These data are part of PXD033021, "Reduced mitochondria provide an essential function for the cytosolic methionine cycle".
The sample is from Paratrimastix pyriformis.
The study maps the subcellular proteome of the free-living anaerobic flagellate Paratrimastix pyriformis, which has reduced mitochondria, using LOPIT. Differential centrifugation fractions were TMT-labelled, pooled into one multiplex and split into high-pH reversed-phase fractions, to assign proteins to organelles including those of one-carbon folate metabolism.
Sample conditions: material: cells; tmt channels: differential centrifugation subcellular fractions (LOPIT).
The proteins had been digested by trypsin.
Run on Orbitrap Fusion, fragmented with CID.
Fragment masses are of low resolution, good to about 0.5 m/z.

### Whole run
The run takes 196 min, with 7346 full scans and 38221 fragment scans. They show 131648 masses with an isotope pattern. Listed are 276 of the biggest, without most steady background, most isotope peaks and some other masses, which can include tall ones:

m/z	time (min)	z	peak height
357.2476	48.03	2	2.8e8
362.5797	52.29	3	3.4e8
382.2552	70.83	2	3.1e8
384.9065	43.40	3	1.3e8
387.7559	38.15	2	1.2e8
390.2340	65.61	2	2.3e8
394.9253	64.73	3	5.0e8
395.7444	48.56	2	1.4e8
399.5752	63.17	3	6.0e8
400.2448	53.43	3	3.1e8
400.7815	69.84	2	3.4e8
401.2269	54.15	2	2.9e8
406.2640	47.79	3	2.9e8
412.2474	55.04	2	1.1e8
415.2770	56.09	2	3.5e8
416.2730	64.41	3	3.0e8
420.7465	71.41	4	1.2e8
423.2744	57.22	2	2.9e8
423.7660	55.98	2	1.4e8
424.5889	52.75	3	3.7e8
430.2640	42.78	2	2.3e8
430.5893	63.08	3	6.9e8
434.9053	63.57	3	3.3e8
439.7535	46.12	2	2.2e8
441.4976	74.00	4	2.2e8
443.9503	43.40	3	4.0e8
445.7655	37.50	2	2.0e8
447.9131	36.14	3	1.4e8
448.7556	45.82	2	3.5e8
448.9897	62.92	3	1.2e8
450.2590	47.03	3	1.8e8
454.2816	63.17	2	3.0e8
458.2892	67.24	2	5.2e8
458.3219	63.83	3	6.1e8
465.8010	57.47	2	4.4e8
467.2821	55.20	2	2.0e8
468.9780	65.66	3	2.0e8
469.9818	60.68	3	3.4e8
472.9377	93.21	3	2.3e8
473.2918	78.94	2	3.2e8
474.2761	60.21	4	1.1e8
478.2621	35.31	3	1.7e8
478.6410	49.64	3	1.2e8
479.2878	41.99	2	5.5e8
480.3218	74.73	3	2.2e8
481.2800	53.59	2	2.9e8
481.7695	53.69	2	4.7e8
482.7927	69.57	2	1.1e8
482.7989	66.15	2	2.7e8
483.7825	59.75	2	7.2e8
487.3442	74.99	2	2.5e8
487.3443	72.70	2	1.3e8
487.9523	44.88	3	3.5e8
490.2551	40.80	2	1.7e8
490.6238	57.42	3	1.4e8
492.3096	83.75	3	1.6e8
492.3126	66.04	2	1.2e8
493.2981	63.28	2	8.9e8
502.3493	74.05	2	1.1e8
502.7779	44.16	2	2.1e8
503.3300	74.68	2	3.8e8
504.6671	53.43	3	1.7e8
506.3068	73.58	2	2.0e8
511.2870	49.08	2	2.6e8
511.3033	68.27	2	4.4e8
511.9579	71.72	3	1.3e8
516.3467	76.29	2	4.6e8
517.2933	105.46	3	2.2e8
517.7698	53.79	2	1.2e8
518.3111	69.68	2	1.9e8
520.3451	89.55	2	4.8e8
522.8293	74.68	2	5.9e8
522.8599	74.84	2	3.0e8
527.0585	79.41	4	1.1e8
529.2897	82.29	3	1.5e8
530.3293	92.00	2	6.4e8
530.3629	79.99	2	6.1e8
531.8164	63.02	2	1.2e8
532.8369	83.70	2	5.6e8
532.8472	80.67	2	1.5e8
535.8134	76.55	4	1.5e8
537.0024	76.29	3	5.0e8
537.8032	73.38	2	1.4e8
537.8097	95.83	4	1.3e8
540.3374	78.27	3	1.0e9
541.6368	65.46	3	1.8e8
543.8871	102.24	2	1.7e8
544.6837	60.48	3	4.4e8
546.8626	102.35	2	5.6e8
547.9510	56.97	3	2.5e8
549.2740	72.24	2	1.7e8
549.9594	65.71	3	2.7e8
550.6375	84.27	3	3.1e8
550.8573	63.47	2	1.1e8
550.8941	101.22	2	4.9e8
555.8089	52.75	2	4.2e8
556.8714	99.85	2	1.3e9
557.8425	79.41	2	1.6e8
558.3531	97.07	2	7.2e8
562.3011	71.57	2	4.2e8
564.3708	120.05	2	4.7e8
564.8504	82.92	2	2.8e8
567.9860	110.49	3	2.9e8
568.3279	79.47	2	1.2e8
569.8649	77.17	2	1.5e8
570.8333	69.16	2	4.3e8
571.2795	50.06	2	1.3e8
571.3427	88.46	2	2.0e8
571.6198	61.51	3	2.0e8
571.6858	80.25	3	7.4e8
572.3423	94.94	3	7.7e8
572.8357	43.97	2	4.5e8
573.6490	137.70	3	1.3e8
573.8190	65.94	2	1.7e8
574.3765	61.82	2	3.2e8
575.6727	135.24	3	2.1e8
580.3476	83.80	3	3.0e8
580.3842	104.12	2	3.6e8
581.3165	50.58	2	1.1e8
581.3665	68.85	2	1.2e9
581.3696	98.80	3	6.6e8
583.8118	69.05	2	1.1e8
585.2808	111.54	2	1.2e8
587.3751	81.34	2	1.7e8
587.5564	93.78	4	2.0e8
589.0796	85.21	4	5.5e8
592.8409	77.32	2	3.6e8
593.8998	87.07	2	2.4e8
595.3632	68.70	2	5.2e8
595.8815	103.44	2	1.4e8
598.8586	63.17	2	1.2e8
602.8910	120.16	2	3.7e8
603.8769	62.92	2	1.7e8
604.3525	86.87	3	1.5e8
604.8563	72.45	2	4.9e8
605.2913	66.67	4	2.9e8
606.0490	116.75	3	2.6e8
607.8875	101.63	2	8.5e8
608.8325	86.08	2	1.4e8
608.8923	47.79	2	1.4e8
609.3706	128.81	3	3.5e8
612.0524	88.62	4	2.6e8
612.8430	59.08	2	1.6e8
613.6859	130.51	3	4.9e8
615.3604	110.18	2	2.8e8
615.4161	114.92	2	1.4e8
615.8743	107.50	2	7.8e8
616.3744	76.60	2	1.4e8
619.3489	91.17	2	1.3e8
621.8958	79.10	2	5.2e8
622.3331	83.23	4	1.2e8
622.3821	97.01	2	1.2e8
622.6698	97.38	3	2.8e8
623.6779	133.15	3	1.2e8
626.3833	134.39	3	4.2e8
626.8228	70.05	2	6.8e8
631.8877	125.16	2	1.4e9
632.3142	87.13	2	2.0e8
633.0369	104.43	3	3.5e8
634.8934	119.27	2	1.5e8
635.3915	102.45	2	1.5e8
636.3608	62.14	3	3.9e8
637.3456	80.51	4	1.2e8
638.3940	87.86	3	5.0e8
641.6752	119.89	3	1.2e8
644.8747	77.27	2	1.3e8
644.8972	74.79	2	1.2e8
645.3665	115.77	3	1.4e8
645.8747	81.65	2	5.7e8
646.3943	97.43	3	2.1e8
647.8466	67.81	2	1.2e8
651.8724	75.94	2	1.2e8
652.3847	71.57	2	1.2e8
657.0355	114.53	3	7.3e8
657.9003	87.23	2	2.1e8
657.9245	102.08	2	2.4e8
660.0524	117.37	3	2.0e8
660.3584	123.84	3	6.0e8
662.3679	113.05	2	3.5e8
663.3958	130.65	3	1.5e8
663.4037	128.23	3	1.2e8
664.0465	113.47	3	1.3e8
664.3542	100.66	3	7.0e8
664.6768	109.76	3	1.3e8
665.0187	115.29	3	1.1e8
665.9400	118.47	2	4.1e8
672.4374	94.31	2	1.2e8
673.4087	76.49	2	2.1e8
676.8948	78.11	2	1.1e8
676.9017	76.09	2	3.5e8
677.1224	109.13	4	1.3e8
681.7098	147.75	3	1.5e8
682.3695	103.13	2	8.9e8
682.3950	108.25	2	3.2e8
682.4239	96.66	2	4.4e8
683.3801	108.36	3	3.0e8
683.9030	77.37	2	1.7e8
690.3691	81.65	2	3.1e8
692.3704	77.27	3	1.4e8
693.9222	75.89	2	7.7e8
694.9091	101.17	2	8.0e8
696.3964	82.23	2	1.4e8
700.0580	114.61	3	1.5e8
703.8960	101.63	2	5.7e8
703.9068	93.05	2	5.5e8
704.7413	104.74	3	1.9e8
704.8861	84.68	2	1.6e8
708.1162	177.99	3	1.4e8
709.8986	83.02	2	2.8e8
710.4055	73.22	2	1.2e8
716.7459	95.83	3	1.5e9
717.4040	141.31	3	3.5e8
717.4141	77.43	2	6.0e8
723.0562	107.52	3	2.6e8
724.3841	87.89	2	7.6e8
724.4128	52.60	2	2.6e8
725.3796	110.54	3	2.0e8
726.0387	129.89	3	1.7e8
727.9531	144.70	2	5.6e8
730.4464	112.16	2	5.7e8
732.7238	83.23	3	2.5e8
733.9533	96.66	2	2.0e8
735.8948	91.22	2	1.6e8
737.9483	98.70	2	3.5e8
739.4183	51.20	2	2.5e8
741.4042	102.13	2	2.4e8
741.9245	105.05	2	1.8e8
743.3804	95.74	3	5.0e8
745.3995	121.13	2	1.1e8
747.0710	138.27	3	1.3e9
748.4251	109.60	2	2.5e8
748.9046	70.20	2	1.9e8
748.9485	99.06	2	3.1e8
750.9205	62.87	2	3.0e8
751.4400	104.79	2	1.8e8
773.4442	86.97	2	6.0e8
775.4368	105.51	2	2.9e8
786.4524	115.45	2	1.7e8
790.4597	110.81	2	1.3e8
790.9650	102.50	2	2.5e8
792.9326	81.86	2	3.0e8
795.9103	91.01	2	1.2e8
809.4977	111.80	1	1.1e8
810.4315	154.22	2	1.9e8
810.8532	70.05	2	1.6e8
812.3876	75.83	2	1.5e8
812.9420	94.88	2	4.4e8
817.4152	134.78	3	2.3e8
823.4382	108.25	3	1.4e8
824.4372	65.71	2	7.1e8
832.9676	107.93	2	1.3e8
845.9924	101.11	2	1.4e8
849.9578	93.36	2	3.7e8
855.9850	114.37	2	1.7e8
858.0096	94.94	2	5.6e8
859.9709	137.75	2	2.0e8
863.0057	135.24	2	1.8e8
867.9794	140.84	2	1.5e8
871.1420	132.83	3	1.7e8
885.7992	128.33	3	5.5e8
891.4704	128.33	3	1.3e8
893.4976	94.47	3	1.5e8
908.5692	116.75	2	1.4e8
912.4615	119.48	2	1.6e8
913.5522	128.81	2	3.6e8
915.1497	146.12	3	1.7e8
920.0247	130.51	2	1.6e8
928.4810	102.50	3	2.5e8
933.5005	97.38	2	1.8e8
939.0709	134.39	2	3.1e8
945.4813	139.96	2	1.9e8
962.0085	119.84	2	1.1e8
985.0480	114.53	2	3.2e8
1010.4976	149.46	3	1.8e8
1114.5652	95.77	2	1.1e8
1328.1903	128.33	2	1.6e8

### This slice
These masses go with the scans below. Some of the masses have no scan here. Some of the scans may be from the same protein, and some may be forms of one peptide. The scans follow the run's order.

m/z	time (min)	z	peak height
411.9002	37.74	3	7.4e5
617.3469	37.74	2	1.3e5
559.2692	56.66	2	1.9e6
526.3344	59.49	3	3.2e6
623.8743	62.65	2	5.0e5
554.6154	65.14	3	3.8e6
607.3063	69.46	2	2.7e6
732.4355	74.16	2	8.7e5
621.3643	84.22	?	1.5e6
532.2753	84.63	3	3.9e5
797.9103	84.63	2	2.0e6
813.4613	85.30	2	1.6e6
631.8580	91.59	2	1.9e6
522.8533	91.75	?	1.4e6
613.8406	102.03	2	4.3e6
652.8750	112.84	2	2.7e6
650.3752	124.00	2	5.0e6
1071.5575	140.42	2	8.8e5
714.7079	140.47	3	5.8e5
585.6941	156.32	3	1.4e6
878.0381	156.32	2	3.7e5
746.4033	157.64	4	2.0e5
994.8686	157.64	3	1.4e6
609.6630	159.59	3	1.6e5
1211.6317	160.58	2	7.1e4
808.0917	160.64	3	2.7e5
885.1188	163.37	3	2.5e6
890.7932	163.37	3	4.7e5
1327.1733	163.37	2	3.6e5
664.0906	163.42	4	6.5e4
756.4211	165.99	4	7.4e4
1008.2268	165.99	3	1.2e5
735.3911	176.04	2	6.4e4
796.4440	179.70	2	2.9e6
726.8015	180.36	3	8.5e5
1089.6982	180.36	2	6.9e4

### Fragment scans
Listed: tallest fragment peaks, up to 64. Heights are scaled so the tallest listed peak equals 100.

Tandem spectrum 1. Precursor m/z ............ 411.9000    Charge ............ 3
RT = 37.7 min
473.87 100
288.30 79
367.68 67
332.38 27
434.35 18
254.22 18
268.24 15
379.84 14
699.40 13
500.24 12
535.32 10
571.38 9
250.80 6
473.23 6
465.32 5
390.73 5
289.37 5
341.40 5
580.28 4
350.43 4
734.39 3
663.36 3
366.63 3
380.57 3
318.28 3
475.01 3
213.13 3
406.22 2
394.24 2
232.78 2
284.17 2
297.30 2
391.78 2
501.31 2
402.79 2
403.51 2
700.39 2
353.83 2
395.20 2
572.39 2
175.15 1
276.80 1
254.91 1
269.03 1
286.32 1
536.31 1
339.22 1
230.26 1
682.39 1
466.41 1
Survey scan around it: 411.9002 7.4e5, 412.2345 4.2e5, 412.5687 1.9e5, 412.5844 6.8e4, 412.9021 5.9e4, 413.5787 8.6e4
Peak assignments: y2 = 288.30; y4 = 500.24; y4^2+ = 250.80; y5 = 571.38; y6 = 699.40; y6^2+ = 350.43; y8^2+ = 434.35; b2^2+ = 232.78; b3 = 535.32; b3^2+ = 268.24; b4 = 663.36; b4^2+ = 332.38; b5 = 734.39; b5^2+ = 367.68; b7^2+ = 473.87; y4 iso1 = 501.31; b3 iso1 = 536.31; y5 iso1 = 572.39; y6 iso1 = 700.39
Best candidate: (+229.16)-HPAQAPDIR - firm, 99%
Source protein: Uncharacterized protein (PAPYR_3933, A0ABQ8UN25)

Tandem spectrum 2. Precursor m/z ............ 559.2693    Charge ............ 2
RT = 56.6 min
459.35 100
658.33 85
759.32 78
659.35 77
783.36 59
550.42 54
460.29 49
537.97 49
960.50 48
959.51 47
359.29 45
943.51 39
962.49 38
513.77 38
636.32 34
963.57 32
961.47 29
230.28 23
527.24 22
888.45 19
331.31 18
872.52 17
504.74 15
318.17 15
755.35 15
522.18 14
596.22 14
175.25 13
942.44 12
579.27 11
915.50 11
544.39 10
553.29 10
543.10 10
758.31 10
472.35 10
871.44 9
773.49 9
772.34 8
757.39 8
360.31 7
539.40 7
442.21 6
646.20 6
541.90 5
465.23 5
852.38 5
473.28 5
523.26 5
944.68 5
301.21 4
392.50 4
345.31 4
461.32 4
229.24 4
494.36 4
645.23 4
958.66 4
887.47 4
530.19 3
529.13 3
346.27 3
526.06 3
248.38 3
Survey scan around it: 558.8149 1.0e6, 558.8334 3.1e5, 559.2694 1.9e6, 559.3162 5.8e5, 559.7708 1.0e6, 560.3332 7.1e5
Peak assignments: y1 = 175.25; y5 = 596.22; y6 = 759.32; b1 = 359.29; b3 = 579.27; b4 = 636.32; b5 = 783.36; b6 = 943.51; y2-NH3 = 318.17; y3-NH3 = 465.23; a1 = 331.31; a2 = 494.36; a5 = 755.35; b2 or y4-NH3 = 522.18; parent-H2O^2+ = 550.42; b1 iso1 = 360.31; b6 iso1 = 944.68
Best candidate: (+229.16)-EYGGFC(+57.02)R - firm, 99%
Source protein: Uncharacterized protein (PAPYR_3933, A0ABQ8UN25)

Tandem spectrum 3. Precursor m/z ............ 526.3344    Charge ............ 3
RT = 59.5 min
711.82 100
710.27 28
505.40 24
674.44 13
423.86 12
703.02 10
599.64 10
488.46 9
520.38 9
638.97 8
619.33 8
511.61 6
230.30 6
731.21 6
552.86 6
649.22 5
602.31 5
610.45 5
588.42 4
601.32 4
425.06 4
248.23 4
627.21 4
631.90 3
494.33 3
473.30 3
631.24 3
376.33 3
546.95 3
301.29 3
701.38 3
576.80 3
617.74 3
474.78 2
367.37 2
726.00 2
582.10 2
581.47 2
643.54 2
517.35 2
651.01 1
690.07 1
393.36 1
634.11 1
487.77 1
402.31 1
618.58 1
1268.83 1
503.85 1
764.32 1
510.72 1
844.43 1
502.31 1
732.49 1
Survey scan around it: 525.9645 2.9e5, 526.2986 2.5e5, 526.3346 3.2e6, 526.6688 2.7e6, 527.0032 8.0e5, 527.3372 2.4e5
Peak assignments: y1 = 376.33; y2^2+ = 367.37; y3^2+ = 423.86; y4^2+ = 488.46; y5^2+ = 552.86; y6^2+ = 588.42; y7^2+ = 638.97; b1 = 301.29; b3 = 473.30; b4 = 602.31; b5 = 731.21; b6 = 844.43; b7^2+ = 601.32; parent-H2O^3+ = 520.38
Best candidate: (+229.16)-ATAEELK(+229.16)K(+229.16) - firm, 99%
Source protein: RRM domain-containing protein (PAPYR_407, A0ABQ8UXG9)

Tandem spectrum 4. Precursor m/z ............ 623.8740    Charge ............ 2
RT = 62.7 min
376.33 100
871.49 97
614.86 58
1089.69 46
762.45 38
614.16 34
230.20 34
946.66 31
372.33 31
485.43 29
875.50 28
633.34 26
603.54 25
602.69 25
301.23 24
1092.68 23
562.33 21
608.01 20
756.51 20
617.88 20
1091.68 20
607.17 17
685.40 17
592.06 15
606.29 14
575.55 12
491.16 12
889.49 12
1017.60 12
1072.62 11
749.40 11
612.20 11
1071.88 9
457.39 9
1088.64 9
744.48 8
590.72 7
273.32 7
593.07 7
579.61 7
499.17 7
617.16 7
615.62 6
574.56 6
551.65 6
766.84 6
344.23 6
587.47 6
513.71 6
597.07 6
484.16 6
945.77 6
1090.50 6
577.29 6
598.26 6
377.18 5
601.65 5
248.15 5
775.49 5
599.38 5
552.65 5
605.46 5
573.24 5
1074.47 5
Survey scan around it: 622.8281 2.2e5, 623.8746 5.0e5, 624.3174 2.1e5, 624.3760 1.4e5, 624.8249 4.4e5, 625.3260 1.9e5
Peak assignments: y1 = 376.33; y3 = 562.33; y4 = 633.34; y5 = 762.45; y6 = 875.50; y7 = 946.66; b1 = 301.23; b2 = 372.33; b3 = 485.43; b5 = 685.40; b6 = 756.51; b7 = 871.49; y5-H2O = 744.48; a1 = 273.32; a2 = 344.23; a3 = 457.39; parent-H2O^2+ = 614.86; y1 iso1 = 377.18
Best candidate: (+229.16)-AAIEAADK(+229.16) - firm, 99%
Source protein: CCDC77 protein (PAPYR_1818, A0ABQ8UTF5)

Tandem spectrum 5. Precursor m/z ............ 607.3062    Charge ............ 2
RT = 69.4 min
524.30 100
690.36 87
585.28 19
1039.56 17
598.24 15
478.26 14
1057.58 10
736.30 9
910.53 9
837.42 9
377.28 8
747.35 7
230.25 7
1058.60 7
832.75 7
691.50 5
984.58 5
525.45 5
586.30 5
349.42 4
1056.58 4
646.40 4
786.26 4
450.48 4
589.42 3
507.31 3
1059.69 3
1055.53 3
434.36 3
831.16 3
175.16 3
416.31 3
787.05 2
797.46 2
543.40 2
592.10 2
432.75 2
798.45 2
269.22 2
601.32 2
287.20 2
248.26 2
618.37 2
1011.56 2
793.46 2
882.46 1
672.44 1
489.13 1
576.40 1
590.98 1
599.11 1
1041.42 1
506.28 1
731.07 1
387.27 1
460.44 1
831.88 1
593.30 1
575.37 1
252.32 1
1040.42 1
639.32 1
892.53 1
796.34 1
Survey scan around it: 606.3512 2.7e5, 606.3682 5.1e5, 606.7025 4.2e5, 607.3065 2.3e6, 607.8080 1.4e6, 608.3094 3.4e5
Peak assignments: y1 = 175.16; y4 = 524.30; y6 = 736.30; y7 = 837.42; b1 = 377.28; b2 = 478.26; b4 = 690.36; b5 = 747.35; b6 = 910.53; b7 = 1039.56; y4-NH3 = 507.31; a1 = 349.42; parent-H2O^2+ = 598.24; y4 iso1 = 525.45; b4 iso1 = 691.50; b7 iso1 = 1040.42
Best candidate: (+229.16)-FTPDGYER - firm, 99%
Source protein: Aminopeptidase (PAPYR_6119, A0ABQ8UIX4)

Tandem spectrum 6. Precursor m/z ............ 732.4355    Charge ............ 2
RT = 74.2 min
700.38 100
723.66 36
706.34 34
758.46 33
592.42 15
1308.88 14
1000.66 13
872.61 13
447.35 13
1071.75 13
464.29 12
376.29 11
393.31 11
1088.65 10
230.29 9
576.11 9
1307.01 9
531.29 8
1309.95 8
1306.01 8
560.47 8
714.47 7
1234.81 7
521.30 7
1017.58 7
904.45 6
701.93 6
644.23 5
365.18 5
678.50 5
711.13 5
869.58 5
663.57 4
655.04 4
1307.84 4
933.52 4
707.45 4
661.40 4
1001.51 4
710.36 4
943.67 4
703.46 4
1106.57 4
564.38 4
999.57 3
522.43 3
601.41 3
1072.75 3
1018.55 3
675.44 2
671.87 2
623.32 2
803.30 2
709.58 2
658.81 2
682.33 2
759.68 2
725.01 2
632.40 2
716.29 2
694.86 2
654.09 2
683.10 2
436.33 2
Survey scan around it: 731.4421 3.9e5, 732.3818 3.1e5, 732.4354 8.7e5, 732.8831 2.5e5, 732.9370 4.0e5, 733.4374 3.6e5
Peak assignments: y1 = 376.29; y2 = 447.35; y3 = 560.47; y4 = 661.40; y5 = 758.46; y6 = 872.61; y7 = 943.67; y8 = 1000.66; y9 = 1071.75; b1 = 393.31; b2 = 464.29; b3 = 521.30; b4 = 592.42; b5 = 706.34; b7 = 904.45; b8 = 1017.58; b9 = 1088.65; b8-H2O = 999.57; a1 = 365.18; a2 = 436.33; a4 = 564.38; a5 = 678.50; parent-H2O^2+ = 723.66; b3 iso1 = 522.43; b5 iso1 = 707.45; y8 iso1 = 1001.51; b8 iso1 = 1018.55; y9 iso1 = 1072.75
Best candidate: (+229.16)-YAGANPTLAK(+229.16) - firm, 99%
Source protein: ZFYVE26-like TPR repeats domain-containing protein (PAPYR_4947, A0ABQ8UIU8)

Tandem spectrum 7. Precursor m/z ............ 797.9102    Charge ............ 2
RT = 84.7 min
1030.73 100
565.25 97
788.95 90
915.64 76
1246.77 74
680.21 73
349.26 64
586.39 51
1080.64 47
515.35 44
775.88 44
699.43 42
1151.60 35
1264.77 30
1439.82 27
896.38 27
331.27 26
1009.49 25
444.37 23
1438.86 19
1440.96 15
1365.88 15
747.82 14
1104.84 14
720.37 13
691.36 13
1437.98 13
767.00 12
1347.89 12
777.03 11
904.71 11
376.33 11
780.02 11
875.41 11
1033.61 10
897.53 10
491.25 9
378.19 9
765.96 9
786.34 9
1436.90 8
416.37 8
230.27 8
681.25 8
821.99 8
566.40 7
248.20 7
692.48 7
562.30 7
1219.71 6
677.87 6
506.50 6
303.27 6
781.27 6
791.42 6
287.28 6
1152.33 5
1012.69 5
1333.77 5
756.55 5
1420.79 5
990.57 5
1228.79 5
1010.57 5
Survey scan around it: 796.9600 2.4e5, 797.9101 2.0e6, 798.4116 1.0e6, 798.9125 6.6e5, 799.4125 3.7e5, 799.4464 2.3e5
Peak assignments: y3 = 349.26; y5 = 565.25; y6 = 680.21; y8 = 896.38; y9 = 1009.49; y10 = 1080.64; y11 = 1151.60; y12 = 1264.77; b1 = 331.27; b2 = 444.37; b3 = 515.35; b4 = 586.39; b5 = 699.43; b7 = 915.64; b8 = 1030.73; b10 = 1246.77; b11 = 1333.77; b12 = 1420.79; b8-H2O = 1012.69; b10-H2O = 1228.79; a1 = 303.27; a2 = 416.37; parent-H2O^2+ = 788.95; y5 iso1 = 566.40; y6 iso1 = 681.25; y9 iso1 = 1010.57
Best candidate: (+229.16)-TLAALTDDTDSSR - firm, 99%
Source protein: Choline-binding surface protein A (PAPYR_6224, A0ABQ8UFR4)

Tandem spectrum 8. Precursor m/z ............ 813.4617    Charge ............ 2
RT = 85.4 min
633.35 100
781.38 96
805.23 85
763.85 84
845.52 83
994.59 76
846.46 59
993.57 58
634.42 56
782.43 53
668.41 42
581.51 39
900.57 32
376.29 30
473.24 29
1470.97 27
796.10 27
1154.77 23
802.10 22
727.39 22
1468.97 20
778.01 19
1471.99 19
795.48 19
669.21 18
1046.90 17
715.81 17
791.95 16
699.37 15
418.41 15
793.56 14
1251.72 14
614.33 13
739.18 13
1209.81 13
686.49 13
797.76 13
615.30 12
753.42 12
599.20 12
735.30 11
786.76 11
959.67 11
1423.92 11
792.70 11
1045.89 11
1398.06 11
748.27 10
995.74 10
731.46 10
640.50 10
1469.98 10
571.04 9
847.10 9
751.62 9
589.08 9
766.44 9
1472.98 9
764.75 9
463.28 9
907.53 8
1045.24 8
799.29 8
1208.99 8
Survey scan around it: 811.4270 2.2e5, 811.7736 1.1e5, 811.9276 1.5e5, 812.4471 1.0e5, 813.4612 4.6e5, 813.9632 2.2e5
Peak assignments: y1 = 376.29; y4 = 633.35; y6 = 845.52; b2 = 418.41; b3 = 581.51; b4 = 668.41; b5 = 781.38; b7 = 993.57; y5-NH3 = 731.46; a5 = 753.42; b4 iso1 = 669.21; b5 iso1 = 782.43
Best candidate: (+229.16)-STYSLPDGTVK(+229.16) - firm, 99%
Source protein: Aminopeptidase (PAPYR_6119, A0ABQ8UIX4)

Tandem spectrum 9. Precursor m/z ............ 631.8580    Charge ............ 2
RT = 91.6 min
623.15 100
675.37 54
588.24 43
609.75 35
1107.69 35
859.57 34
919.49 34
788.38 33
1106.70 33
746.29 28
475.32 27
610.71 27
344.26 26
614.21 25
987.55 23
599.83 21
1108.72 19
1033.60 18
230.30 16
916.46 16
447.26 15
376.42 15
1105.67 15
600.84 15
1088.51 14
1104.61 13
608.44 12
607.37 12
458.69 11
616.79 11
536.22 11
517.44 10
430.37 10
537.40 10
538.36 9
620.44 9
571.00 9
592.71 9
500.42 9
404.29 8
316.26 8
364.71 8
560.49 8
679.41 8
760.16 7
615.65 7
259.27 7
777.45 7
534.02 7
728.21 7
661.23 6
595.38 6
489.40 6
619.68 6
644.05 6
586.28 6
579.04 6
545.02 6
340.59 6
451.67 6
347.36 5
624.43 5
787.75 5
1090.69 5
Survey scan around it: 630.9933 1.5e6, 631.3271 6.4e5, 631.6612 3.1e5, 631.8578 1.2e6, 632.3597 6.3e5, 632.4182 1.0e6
Peak assignments: y3 = 347.36; y4 = 404.29; y5 = 517.44; y8 = 788.38; y9 = 919.49; b1 = 344.26; b2 = 475.32; b5 = 746.29; b6 = 859.57; b7 = 916.46; b8 = 987.55; b9 = 1088.51; a1 = 316.26; a2 = 447.26; a3 = 560.49; y6 or b3 = 588.24; y7 or b4 = 675.37; parent-H2O^2+ = 623.15
Best candidate: (+229.16)-NMLSALGATR - firm, 99%
Source protein: Aminopeptidase (PAPYR_6119, A0ABQ8UIX4)

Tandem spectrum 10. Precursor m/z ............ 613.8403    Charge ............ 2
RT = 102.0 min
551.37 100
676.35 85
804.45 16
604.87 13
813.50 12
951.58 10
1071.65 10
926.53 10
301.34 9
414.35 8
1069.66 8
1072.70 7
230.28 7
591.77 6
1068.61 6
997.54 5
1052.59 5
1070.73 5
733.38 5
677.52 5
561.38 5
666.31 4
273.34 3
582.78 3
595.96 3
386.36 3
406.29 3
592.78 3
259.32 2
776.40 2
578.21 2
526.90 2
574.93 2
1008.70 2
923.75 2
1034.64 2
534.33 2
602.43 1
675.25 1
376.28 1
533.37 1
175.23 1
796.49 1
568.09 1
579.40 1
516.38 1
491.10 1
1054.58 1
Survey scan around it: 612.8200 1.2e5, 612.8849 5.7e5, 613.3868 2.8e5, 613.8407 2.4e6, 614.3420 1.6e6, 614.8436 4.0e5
Peak assignments: y5 = 551.37; y6 = 666.31; y7 = 813.50; y8 = 926.53; b1 = 301.34; b2 = 414.35; b3 = 561.38; b4 = 676.35; b5 = 733.38; b6 = 804.45; b7 = 951.58; b8 = 1052.59; y2-NH3 = 259.32; y3-NH3 = 406.29; a1 = 273.34; a2 = 386.36; a6 = 776.40; parent-H2O^2+ = 604.87; b4 iso1 = 677.52
Best candidate: (+229.16)-AIFDGAFTR - firm, 99%
Source protein: Ubiquitin-like domain-containing protein (PAPYR_3187, A0ABQ8UMZ7)

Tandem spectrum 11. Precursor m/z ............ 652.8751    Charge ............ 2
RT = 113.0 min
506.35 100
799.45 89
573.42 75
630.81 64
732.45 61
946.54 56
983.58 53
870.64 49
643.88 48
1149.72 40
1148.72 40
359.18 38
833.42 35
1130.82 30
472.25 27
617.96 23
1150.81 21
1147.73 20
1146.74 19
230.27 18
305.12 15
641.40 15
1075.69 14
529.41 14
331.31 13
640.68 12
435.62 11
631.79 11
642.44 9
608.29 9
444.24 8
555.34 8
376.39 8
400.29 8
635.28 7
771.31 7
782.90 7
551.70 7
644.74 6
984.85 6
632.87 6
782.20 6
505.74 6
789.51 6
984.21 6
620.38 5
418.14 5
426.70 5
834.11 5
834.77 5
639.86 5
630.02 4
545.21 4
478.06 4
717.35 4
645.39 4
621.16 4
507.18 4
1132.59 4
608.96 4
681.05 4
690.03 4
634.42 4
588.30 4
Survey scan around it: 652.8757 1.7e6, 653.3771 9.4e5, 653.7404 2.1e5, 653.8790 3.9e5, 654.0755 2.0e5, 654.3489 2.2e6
Peak assignments: y4 = 506.35; y5 = 635.28; y6 = 732.45; y7 = 833.42; y8 = 946.54; b1 = 359.18; b2 = 472.25; b3 = 573.42; b5 = 799.45; b6 = 870.64; b7 = 983.58; y2-NH3 = 305.12; b3-H2O = 555.34; a1 = 331.31; a2 = 444.24; parent-H2O^2+ = 643.88; y4 iso1 = 507.18
Best candidate: (+229.16)-ELTPEALFR - firm, 99%
Source protein: Aminopeptidase (PAPYR_6119, A0ABQ8UIX4)

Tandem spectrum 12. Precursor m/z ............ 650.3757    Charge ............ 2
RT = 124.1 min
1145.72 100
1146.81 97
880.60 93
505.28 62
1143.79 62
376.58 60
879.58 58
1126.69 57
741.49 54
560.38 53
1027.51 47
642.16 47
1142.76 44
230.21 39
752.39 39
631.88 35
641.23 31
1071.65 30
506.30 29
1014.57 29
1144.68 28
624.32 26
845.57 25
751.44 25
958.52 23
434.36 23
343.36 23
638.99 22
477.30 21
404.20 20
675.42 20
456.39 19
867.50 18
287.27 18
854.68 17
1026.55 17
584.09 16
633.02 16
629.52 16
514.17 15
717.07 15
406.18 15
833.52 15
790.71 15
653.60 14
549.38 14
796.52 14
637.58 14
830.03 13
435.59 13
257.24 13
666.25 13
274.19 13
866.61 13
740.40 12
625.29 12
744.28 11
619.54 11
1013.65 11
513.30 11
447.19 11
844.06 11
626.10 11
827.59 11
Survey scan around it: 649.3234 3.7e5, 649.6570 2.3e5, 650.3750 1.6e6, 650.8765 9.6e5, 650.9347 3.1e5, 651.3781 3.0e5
Peak assignments: y2 = 274.19; y4 = 549.38; y7 = 866.61; y8 = 1013.65; b1 = 287.27; b2 = 434.36; b3 = 505.28; b5 = 751.44; b6 = 879.58; b7 = 1026.55; y2-NH3 = 257.24; y3-NH3 = 404.20; a2 = 406.18; a3 = 477.30; parent-H2O^2+ = 641.23
Best candidate: (+229.16)-GFAFVQFVR - firm, 98%
Source protein: RRM domain-containing protein (PAPYR_407, A0ABQ8UXG9)

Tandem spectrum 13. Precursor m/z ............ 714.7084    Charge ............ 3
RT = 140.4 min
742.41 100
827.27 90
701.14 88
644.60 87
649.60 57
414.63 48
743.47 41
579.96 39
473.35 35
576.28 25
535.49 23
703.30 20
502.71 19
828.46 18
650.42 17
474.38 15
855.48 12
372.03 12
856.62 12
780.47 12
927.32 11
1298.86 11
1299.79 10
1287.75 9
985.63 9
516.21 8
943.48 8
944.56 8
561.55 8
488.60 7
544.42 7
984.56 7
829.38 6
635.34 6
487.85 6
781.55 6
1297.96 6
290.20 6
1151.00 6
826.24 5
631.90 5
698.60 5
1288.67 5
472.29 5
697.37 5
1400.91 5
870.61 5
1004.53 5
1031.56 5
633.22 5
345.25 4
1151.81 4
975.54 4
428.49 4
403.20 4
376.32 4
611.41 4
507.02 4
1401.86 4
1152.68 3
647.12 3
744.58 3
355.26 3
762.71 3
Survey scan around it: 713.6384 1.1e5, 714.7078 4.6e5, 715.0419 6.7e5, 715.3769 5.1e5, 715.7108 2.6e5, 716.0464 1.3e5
Peak assignments: y2 = 290.20; y3 = 403.20; y4 = 516.21; y6 = 742.41; y6^2+ = 372.03; y7 = 855.48; y7^2+ = 428.49; b3 = 633.22; b4 = 780.47; b5 = 943.48; b8^2+ = 579.96; b9 = 1287.75; b9^2+ = 644.60; b10 = 1400.91; b10^2+ = 701.14; b13^2+ = 870.61; b14^2+ = 927.32; b9-H2O^2+ = 635.34; b15-H2O^2+ = 975.54; y6 iso1 = 743.47; b4 iso1 = 781.55; b9 iso1 = 1288.67; b10 iso1 = 1401.86
Best candidate: (+229.16)-QQFFYSGAEIPELLDR - firm, 99%
Source protein: Ubiquitin-like domain-containing protein (PAPYR_3187, A0ABQ8UMZ7)

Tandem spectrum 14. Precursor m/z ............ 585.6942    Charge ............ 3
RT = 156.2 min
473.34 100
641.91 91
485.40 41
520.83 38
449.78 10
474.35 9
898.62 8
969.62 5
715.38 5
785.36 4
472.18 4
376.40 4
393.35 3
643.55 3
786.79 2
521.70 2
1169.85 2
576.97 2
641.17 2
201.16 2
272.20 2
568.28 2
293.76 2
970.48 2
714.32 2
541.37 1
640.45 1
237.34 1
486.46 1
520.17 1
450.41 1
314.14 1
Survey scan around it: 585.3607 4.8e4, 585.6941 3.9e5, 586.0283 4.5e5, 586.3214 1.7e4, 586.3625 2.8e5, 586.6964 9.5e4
Peak assignments: y1 = 376.40; y2 = 473.34; y4 = 715.38; b2 = 472.18; b5 = 785.36; b6 = 898.62; b6^2+ = 449.78; b7 = 969.62; b7^2+ = 485.40; b8^2+ = 520.83; b9 = 1169.85; b10^2+ = 641.91; y2 iso1 = 474.35
Best candidate: (+229.16)-ELLEALAAELPK(+229.16) - firm, 99%
Source protein: Choline-binding surface protein A (PAPYR_6224, A0ABQ8UFR4)

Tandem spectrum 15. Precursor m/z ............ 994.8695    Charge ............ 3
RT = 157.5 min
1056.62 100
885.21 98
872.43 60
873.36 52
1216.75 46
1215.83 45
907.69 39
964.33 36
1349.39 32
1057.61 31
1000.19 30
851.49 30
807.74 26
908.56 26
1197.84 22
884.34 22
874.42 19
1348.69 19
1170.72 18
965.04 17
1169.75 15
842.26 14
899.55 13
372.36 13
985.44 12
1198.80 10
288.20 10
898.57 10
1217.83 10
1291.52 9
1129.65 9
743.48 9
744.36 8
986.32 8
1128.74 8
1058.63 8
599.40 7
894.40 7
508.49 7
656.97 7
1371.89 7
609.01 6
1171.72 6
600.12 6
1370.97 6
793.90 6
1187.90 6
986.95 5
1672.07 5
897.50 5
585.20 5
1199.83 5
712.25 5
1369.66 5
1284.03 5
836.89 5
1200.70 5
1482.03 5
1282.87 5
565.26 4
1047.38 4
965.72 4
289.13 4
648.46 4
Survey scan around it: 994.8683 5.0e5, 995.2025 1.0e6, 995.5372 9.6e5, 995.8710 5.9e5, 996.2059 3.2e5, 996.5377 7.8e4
Peak assignments: y2 = 288.20; y7 = 872.43; y8 = 985.44; y9 = 1056.62; y10 = 1169.75; y11 = 1282.87; y12 = 1369.66; y16^2+ = 884.34; b4 = 743.48; b4^2+ = 372.36; b7^2+ = 508.49; b8 = 1128.74; b9 = 1215.83; b10^2+ = 656.97; b13^2+ = 807.74; b15^2+ = 907.69; b16^2+ = 964.33; b20^2+ = 1197.84; b23^2+ = 1348.69; b14-H2O^2+ = 842.26; b15-H2O^2+ = 898.57; b18-H2O^2+ = 1047.38; y8 iso1 = 986.32; y9 iso1 = 1057.61
Best candidate: (+229.16)-LREDGSQLSPPGFSIIALPWADDIR - firm, 99%
Source protein: X-ray repair cross-complementing protein 5 (PAPYR_2269, A0ABQ8UV38)

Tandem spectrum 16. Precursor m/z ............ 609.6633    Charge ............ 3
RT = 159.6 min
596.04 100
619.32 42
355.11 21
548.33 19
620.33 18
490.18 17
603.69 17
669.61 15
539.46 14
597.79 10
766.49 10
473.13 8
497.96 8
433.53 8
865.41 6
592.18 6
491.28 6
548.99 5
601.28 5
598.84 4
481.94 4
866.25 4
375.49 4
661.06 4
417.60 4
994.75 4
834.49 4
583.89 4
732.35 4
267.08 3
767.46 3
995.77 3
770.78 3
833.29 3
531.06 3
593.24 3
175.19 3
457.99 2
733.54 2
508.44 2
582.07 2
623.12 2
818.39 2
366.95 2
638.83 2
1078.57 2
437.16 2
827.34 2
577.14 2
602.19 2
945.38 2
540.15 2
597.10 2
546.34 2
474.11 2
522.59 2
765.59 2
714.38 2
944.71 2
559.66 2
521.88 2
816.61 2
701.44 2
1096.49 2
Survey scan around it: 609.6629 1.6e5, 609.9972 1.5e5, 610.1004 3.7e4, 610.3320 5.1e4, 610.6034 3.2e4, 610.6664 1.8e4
Peak assignments: y1 = 175.19; y6 = 732.35; y6^2+ = 366.95; y7 = 833.29; y8^2+ = 481.94; b4 = 766.49; b5 = 865.41; b6^2+ = 497.96; b7^2+ = 548.33; b7-H2O^2+ = 539.46; y4 or b2 = 490.18; b8-H2O^2+ or y10-H2O^2+ = 596.04; y5 or b3 = 619.32; b9^2+ or y11^2+ = 669.61; parent-H2O^3+ = 603.69; b4 iso1 = 767.46; b5 iso1 = 866.25
Best candidate: (+229.16)-LFEFVETLEN(+0.98)SIR - good, 95%
Source protein: Methionine aminopeptidase 2 (PAPYR_4890, A0ABQ8UIP8)

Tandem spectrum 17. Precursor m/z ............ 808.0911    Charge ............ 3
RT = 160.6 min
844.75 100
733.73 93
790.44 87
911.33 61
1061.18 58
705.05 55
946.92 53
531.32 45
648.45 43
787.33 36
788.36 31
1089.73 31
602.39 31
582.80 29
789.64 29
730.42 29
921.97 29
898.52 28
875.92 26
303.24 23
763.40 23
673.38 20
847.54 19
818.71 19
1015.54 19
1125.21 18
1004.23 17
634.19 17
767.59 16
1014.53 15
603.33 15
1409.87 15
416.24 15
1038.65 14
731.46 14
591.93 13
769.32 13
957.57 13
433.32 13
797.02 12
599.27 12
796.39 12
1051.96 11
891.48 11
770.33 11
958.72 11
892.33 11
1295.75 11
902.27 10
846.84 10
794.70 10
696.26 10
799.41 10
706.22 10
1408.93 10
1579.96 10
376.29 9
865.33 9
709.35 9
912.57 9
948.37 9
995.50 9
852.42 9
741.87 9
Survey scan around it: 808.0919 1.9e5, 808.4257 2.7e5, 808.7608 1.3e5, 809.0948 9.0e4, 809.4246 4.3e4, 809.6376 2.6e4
Peak assignments: y3 = 303.24; y4 = 416.24; y5 = 531.32; y6 = 602.39; y7 = 673.38; y8 = 730.42; y9 = 787.33; y11 = 957.57; y12 = 1014.53; b5 = 763.40; b6 = 891.48; b7 = 1038.65; b9^2+ = 591.93; b10 = 1295.75; b10^2+ = 648.45; b11^2+ = 705.05; b12^2+ = 733.73; b14^2+ = 818.71; b15^2+ = 846.84; b17^2+ = 911.33; b18^2+ = 946.92; b19^2+ = 1004.23; y6 iso1 = 603.33; y8 iso1 = 731.46
Best candidate: (+229.16)-FDAAEQFSGLLGLGGGAADIGAR - firm, 99%
Source protein: ZFYVE26-like TPR repeats domain-containing protein (PAPYR_4947, A0ABQ8UIU8)

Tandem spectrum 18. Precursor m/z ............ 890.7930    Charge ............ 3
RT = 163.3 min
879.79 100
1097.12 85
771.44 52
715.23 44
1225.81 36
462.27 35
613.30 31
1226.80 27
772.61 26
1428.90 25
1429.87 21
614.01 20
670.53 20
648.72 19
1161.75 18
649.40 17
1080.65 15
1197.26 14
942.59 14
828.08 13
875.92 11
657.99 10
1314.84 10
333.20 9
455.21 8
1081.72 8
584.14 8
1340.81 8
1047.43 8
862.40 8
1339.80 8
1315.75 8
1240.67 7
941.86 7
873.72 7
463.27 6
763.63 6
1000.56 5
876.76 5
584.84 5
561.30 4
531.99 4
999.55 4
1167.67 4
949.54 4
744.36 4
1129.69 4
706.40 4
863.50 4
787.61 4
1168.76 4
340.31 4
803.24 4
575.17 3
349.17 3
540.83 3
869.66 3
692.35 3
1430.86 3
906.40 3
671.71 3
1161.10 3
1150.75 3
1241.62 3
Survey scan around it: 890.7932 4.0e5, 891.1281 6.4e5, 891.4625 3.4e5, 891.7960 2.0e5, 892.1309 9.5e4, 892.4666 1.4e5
Peak assignments: y3 = 333.20; y4 = 462.27; y5 = 561.30; y7 = 771.44; y9 = 999.55; y11 = 1225.81; y11^2+ = 613.30; y12 = 1339.80; y12^2+ = 670.53; y14^2+ = 787.61; b5 = 715.23; b6 = 862.40; b7 = 949.54; y4 iso1 = 463.27; y7 iso1 = 772.61; b6 iso1 = 863.50; y11 iso1 = 1226.80; y12 iso1 = 1340.81
Best candidate: (+229.16)-IVDSAFSM(+15.99)SFNPELDPLVEASR with an M+1 precursor - good, 85%; or anything else - speculative, 15%
Source protein: Methionine aminopeptidase 2 (PAPYR_4890, A0ABQ8UIP8)

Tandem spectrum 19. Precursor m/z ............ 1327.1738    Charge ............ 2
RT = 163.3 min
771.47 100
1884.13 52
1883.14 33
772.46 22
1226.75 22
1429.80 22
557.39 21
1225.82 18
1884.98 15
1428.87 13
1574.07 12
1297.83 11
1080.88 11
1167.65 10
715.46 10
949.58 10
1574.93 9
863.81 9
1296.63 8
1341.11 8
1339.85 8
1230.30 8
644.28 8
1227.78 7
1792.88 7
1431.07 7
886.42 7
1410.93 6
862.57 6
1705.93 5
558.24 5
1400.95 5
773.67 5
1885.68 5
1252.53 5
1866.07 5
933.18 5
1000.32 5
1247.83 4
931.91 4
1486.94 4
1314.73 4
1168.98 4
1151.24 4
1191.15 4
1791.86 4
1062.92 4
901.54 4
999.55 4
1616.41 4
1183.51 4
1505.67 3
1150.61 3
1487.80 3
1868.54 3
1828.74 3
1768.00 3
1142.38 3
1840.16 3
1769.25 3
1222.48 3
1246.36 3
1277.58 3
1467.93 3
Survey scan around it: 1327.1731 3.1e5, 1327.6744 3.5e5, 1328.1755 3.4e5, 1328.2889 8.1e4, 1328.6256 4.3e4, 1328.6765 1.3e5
Peak assignments: y7 = 771.47; y8 = 886.42; y9 = 999.55; y11 = 1225.82; y12 = 1339.85; y13 = 1486.94; y14 = 1574.07; y16 = 1791.86; b3 = 557.39; b5 = 715.46; b6 = 862.57; b7 = 949.58; b8 = 1080.88; b9 = 1167.65; b10 = 1314.73; b11 = 1428.87; b14 = 1768.00; b15 = 1883.14; b10-H2O = 1296.63; b10-NH3 = 1297.83; b11-H2O = 1410.93; b15-NH3 = 1866.07; b3 iso1 = 558.24; y7 iso1 = 772.46; y13 iso1 = 1487.80; y14 iso1 = 1574.93
Best candidate: (+229.16)-IVDSAFSMSFNPELDPLVEASR - firm, 99%
Source protein: Methionine aminopeptidase 2 (PAPYR_4890, A0ABQ8UIP8)

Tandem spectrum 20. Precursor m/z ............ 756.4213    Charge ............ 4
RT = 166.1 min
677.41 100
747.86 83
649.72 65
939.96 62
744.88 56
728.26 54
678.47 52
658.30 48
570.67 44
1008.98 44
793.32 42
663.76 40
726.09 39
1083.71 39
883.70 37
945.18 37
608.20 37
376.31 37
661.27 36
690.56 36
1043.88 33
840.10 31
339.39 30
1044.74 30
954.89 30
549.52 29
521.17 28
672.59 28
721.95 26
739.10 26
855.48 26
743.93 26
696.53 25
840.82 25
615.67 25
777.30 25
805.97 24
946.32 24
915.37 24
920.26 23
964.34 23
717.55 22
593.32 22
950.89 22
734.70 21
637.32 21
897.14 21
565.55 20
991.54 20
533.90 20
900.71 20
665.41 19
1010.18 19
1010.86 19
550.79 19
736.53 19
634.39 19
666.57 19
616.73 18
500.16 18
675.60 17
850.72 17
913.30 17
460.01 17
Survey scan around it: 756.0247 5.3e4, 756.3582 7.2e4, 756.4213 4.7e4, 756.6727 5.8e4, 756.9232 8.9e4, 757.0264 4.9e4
Peak assignments: y1 = 376.31; y4 = 677.41; y4^2+ = 339.39; y8^2+ = 549.52; y16^2+ = 939.96; b4 = 658.30; b7 = 915.37; b16^2+ = 920.26; y4 iso1 = 678.47
Best candidate: (+229.16)-ALMLVTGTESPVVVVLSGSM(+15.99)EPGFK(+229.16) - good, 90%
Source protein: Signal peptidase complex catalytic subunit SEC11 (PAPYR_965, A0ABQ8UXP8)

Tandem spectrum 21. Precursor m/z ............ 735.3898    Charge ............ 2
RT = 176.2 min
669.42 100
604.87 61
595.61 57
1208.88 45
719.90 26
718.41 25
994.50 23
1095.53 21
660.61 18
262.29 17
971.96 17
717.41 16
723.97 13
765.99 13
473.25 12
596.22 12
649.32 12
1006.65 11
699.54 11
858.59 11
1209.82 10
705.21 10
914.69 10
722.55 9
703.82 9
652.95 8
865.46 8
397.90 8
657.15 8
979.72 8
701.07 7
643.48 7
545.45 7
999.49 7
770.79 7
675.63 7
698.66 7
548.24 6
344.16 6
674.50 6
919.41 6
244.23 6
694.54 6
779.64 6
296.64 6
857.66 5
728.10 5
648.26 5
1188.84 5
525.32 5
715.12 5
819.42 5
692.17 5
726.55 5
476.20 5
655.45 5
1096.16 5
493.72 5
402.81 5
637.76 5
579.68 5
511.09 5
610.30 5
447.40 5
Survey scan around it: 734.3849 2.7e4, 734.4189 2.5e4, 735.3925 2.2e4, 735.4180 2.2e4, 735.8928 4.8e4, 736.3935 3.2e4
Peak assignments: y2 = 262.29; y4 = 476.20; y5 = 604.87; b5 = 865.46; b6 = 994.50; b7 = 1095.53; b8 = 1208.88; b8 iso1 = 1209.82
Best candidate: (+229.16)-LFEFVETLEN - firm, 98%
Source protein: Methionine aminopeptidase 2 (PAPYR_4890, A0ABQ8UIP8)

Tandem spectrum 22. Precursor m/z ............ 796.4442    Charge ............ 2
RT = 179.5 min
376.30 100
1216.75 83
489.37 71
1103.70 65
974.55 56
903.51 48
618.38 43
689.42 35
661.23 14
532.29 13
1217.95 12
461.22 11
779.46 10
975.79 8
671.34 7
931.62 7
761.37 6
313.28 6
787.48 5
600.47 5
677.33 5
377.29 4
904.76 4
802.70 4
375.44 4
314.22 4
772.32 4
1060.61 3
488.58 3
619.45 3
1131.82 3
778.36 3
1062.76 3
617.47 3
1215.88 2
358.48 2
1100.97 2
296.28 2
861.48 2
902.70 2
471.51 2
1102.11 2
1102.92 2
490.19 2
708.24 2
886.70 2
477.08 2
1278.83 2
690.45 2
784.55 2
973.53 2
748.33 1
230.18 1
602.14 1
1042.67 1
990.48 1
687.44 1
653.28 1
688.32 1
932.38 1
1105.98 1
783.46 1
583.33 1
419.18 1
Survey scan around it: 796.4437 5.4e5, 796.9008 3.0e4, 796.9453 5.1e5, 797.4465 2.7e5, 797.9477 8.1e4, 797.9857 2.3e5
Peak assignments: y1 = 376.30; y2 = 489.37; y3 = 618.38; y4 = 689.42; y5 = 802.70; y6 = 931.62; y7 = 1060.61; y8 = 1131.82; b3 = 314.22; b4 = 461.22; b5 = 532.29; b6 = 661.23; b8 = 903.51; b9 = 974.55; b10 = 1103.70; b11 = 1216.75; y2-H2O = 471.51; y3-H2O = 600.47; b3-H2O = 296.28; b7-H2O = 772.32; parent-H2O^2+ = 787.48; y1 iso1 = 377.29; y2 iso1 = 490.19; y3 iso1 = 619.45; y4 iso1 = 690.45; b11 iso1 = 1217.95
Best candidate: (+42.01)-ASLFAEELAELK(+229.16) - firm, 99%
Source protein: Signal peptidase complex catalytic subunit SEC11 (PAPYR_965, A0ABQ8UXP8)

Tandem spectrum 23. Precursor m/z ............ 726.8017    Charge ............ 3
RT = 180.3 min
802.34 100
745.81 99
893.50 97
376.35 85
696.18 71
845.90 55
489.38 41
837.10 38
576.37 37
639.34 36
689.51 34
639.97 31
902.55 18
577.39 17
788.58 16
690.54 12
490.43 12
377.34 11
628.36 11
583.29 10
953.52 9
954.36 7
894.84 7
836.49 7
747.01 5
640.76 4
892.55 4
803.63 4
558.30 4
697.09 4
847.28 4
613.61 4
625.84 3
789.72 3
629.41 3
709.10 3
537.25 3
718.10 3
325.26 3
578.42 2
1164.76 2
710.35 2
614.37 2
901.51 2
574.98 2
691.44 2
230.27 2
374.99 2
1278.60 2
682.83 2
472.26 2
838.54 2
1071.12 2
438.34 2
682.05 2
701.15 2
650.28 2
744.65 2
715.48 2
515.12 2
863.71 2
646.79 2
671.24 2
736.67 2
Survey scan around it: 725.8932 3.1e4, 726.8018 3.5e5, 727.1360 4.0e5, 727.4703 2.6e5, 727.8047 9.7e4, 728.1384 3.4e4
Peak assignments: y1 = 376.35; y2 = 489.38; y3 = 576.37; y4 = 689.51; y5 = 788.58; y6 = 901.51; y9^2+ = 613.61; b4 = 628.36; b6 = 838.54; b7 = 953.52; b9 = 1164.76; b9^2+ = 583.29; b10^2+ = 639.34; b11^2+ = 696.18; b12^2+ = 745.81; b13^2+ = 802.34; b14^2+ = 845.90; b15^2+ = 902.55; y3-H2O = 558.30; b14-H2O^2+ = 836.49; y1 iso1 = 377.34; y2 iso1 = 490.43; y3 iso1 = 577.39; b4 iso1 = 629.41; y4 iso1 = 690.54; y5 iso1 = 789.72
Best candidate: (+229.16)-ALTLPLDPNLLVISLK(+229.16) - firm, 99%
Source protein: Ubiquitin-like domain-containing protein (PAPYR_3187, A0ABQ8UMZ7)

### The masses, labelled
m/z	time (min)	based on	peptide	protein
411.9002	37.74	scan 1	(+229.16)-HPAQAPDIR	Uncharacterized protein (A0ABQ8UN25)
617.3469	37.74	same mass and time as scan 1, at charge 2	(+229.16)-HPAQAPDIR	Uncharacterized protein (A0ABQ8UN25)
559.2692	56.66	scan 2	(+229.16)-EYGGFC(+57.02)R	Uncharacterized protein (A0ABQ8UN25)
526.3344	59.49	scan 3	(+229.16)-ATAEELK(+229.16)K(+229.16)	RRM domain-containing protein (A0ABQ8UXG9)
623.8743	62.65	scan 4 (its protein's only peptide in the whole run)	(+229.16)-AAIEAADK(+229.16)	CCDC77 protein (A0ABQ8UTF5) (rests on one peptide)
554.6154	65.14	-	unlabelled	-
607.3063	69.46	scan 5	(+229.16)-FTPDGYER	Aminopeptidase (A0ABQ8UIX4)
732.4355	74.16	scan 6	(+229.16)-YAGANPTLAK(+229.16)	ZFYVE26-like TPR repeats domain-containing protein (A0ABQ8UIU8)
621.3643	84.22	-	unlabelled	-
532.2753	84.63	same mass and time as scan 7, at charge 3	(+229.16)-TLAALTDDTDSSR	Choline-binding surface protein A (A0ABQ8UFR4)
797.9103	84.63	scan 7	(+229.16)-TLAALTDDTDSSR	Choline-binding surface protein A (A0ABQ8UFR4)
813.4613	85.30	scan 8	(+229.16)-STYSLPDGTVK(+229.16)	Aminopeptidase (A0ABQ8UIX4)
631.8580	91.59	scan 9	(+229.16)-NMLSALGATR	Aminopeptidase (A0ABQ8UIX4)
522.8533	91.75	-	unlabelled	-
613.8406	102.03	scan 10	(+229.16)-AIFDGAFTR	Ubiquitin-like domain-containing protein (A0ABQ8UMZ7)
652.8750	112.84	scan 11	(+229.16)-ELTPEALFR	Aminopeptidase (A0ABQ8UIX4)
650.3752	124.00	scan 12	(+229.16)-GFAFVQFVR	RRM domain-containing protein (A0ABQ8UXG9)
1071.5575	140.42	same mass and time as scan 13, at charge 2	(+229.16)-QQFFYSGAEIPELLDR	Ubiquitin-like domain-containing protein (A0ABQ8UMZ7)
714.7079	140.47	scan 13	(+229.16)-QQFFYSGAEIPELLDR	Ubiquitin-like domain-containing protein (A0ABQ8UMZ7)
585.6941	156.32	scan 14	(+229.16)-ELLEALAAELPK(+229.16)	Choline-binding surface protein A (A0ABQ8UFR4)
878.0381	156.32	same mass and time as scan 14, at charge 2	(+229.16)-ELLEALAAELPK(+229.16)	Choline-binding surface protein A (A0ABQ8UFR4)
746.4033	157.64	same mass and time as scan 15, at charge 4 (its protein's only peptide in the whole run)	(+229.16)-LREDGSQLSPPGFSIIALPWADDIR	X-ray repair cross-complementing protein 5 (A0ABQ8UV38) (rests on one peptide)
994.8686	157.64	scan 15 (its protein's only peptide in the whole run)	(+229.16)-LREDGSQLSPPGFSIIALPWADDIR	X-ray repair cross-complementing protein 5 (A0ABQ8UV38) (rests on one peptide)
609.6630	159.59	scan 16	(+229.16)-LFEFVETLEN(+0.98)SIR	Methionine aminopeptidase 2 (A0ABQ8UIP8)
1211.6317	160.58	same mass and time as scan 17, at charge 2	(+229.16)-FDAAEQFSGLLGLGGGAADIGAR	ZFYVE26-like TPR repeats domain-containing protein (A0ABQ8UIU8)
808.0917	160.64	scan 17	(+229.16)-FDAAEQFSGLLGLGGGAADIGAR	ZFYVE26-like TPR repeats domain-containing protein (A0ABQ8UIU8)
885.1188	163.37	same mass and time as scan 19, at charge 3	(+229.16)-IVDSAFSMSFNPELDPLVEASR	Methionine aminopeptidase 2 (A0ABQ8UIP8)
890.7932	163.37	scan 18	(+229.16)-IVDSAFSM(+15.99)SFNPELDPLVEASR with an M+1 precursor	Methionine aminopeptidase 2 (A0ABQ8UIP8)
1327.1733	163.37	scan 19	(+229.16)-IVDSAFSMSFNPELDPLVEASR	Methionine aminopeptidase 2 (A0ABQ8UIP8)
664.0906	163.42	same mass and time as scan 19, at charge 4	(+229.16)-IVDSAFSMSFNPELDPLVEASR	Methionine aminopeptidase 2 (A0ABQ8UIP8)
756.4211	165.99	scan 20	(+229.16)-ALMLVTGTESPVVVVLSGSM(+15.99)EPGFK(+229.16)	Signal peptidase complex catalytic subunit SEC11 (A0ABQ8UXP8)
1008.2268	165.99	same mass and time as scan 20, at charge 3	(+229.16)-ALMLVTGTESPVVVVLSGSM(+15.99)EPGFK(+229.16)	Signal peptidase complex catalytic subunit SEC11 (A0ABQ8UXP8)
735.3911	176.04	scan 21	(+229.16)-LFEFVETLEN	Methionine aminopeptidase 2 (A0ABQ8UIP8)
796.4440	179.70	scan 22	(+42.01)-ASLFAEELAELK(+229.16)	Signal peptidase complex catalytic subunit SEC11 (A0ABQ8UXP8)
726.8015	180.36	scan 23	(+229.16)-ALTLPLDPNLLVISLK(+229.16)	Ubiquitin-like domain-containing protein (A0ABQ8UMZ7)
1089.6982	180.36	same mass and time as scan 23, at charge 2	(+229.16)-ALTLPLDPNLLVISLK(+229.16)	Ubiquitin-like domain-containing protein (A0ABQ8UMZ7)

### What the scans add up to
- Scans 1 and 2: 2 peptides of Uncharacterized protein (PAPYR_3933, A0ABQ8UN25). These scans cover residues 98-104 and 131-139 of its 461 residues.
- Scans 3 and 12: 2 peptides of RRM domain-containing protein (PAPYR_407, A0ABQ8UXG9). These scans cover residues 93-100 and 124-132 of its 370 residues.
- Scans 5, 8, 9 and 11: 4 peptides of Aminopeptidase (PAPYR_6119, A0ABQ8UIX4). These scans cover residues 130-140, 577-585, 835-842 and 858-867 of its 973 residues.
- Scans 6 and 17: 2 peptides of ZFYVE26-like TPR repeats domain-containing protein (PAPYR_4947, A0ABQ8UIU8). These scans cover residues 916-938 and 2567-2576 of its 3457 residues.
- Scans 7 and 14: 2 peptides of Choline-binding surface protein A (PAPYR_6224, A0ABQ8UFR4). These scans cover residues 275-286 and 403-415 of its 1058 residues.
- Scans 10, 13 and 23: 3 peptides of Ubiquitin-like domain-containing protein (PAPYR_3187, A0ABQ8UMZ7). These scans cover residues 96-111, 126-141 and 376-384 of its 435 residues.
- Scans 16, 18, 19 and 21: 3 peptides of Methionine aminopeptidase 2 (PAPYR_4890, A0ABQ8UIP8). These scans cover residues 185-197 and 256-277 of its 476 residues.
- Scans 20 and 22: 2 peptides of Signal peptidase complex catalytic subunit SEC11 (PAPYR_965, A0ABQ8UXP8). These scans cover residues 2-13 and 40-64 of its 180 residues.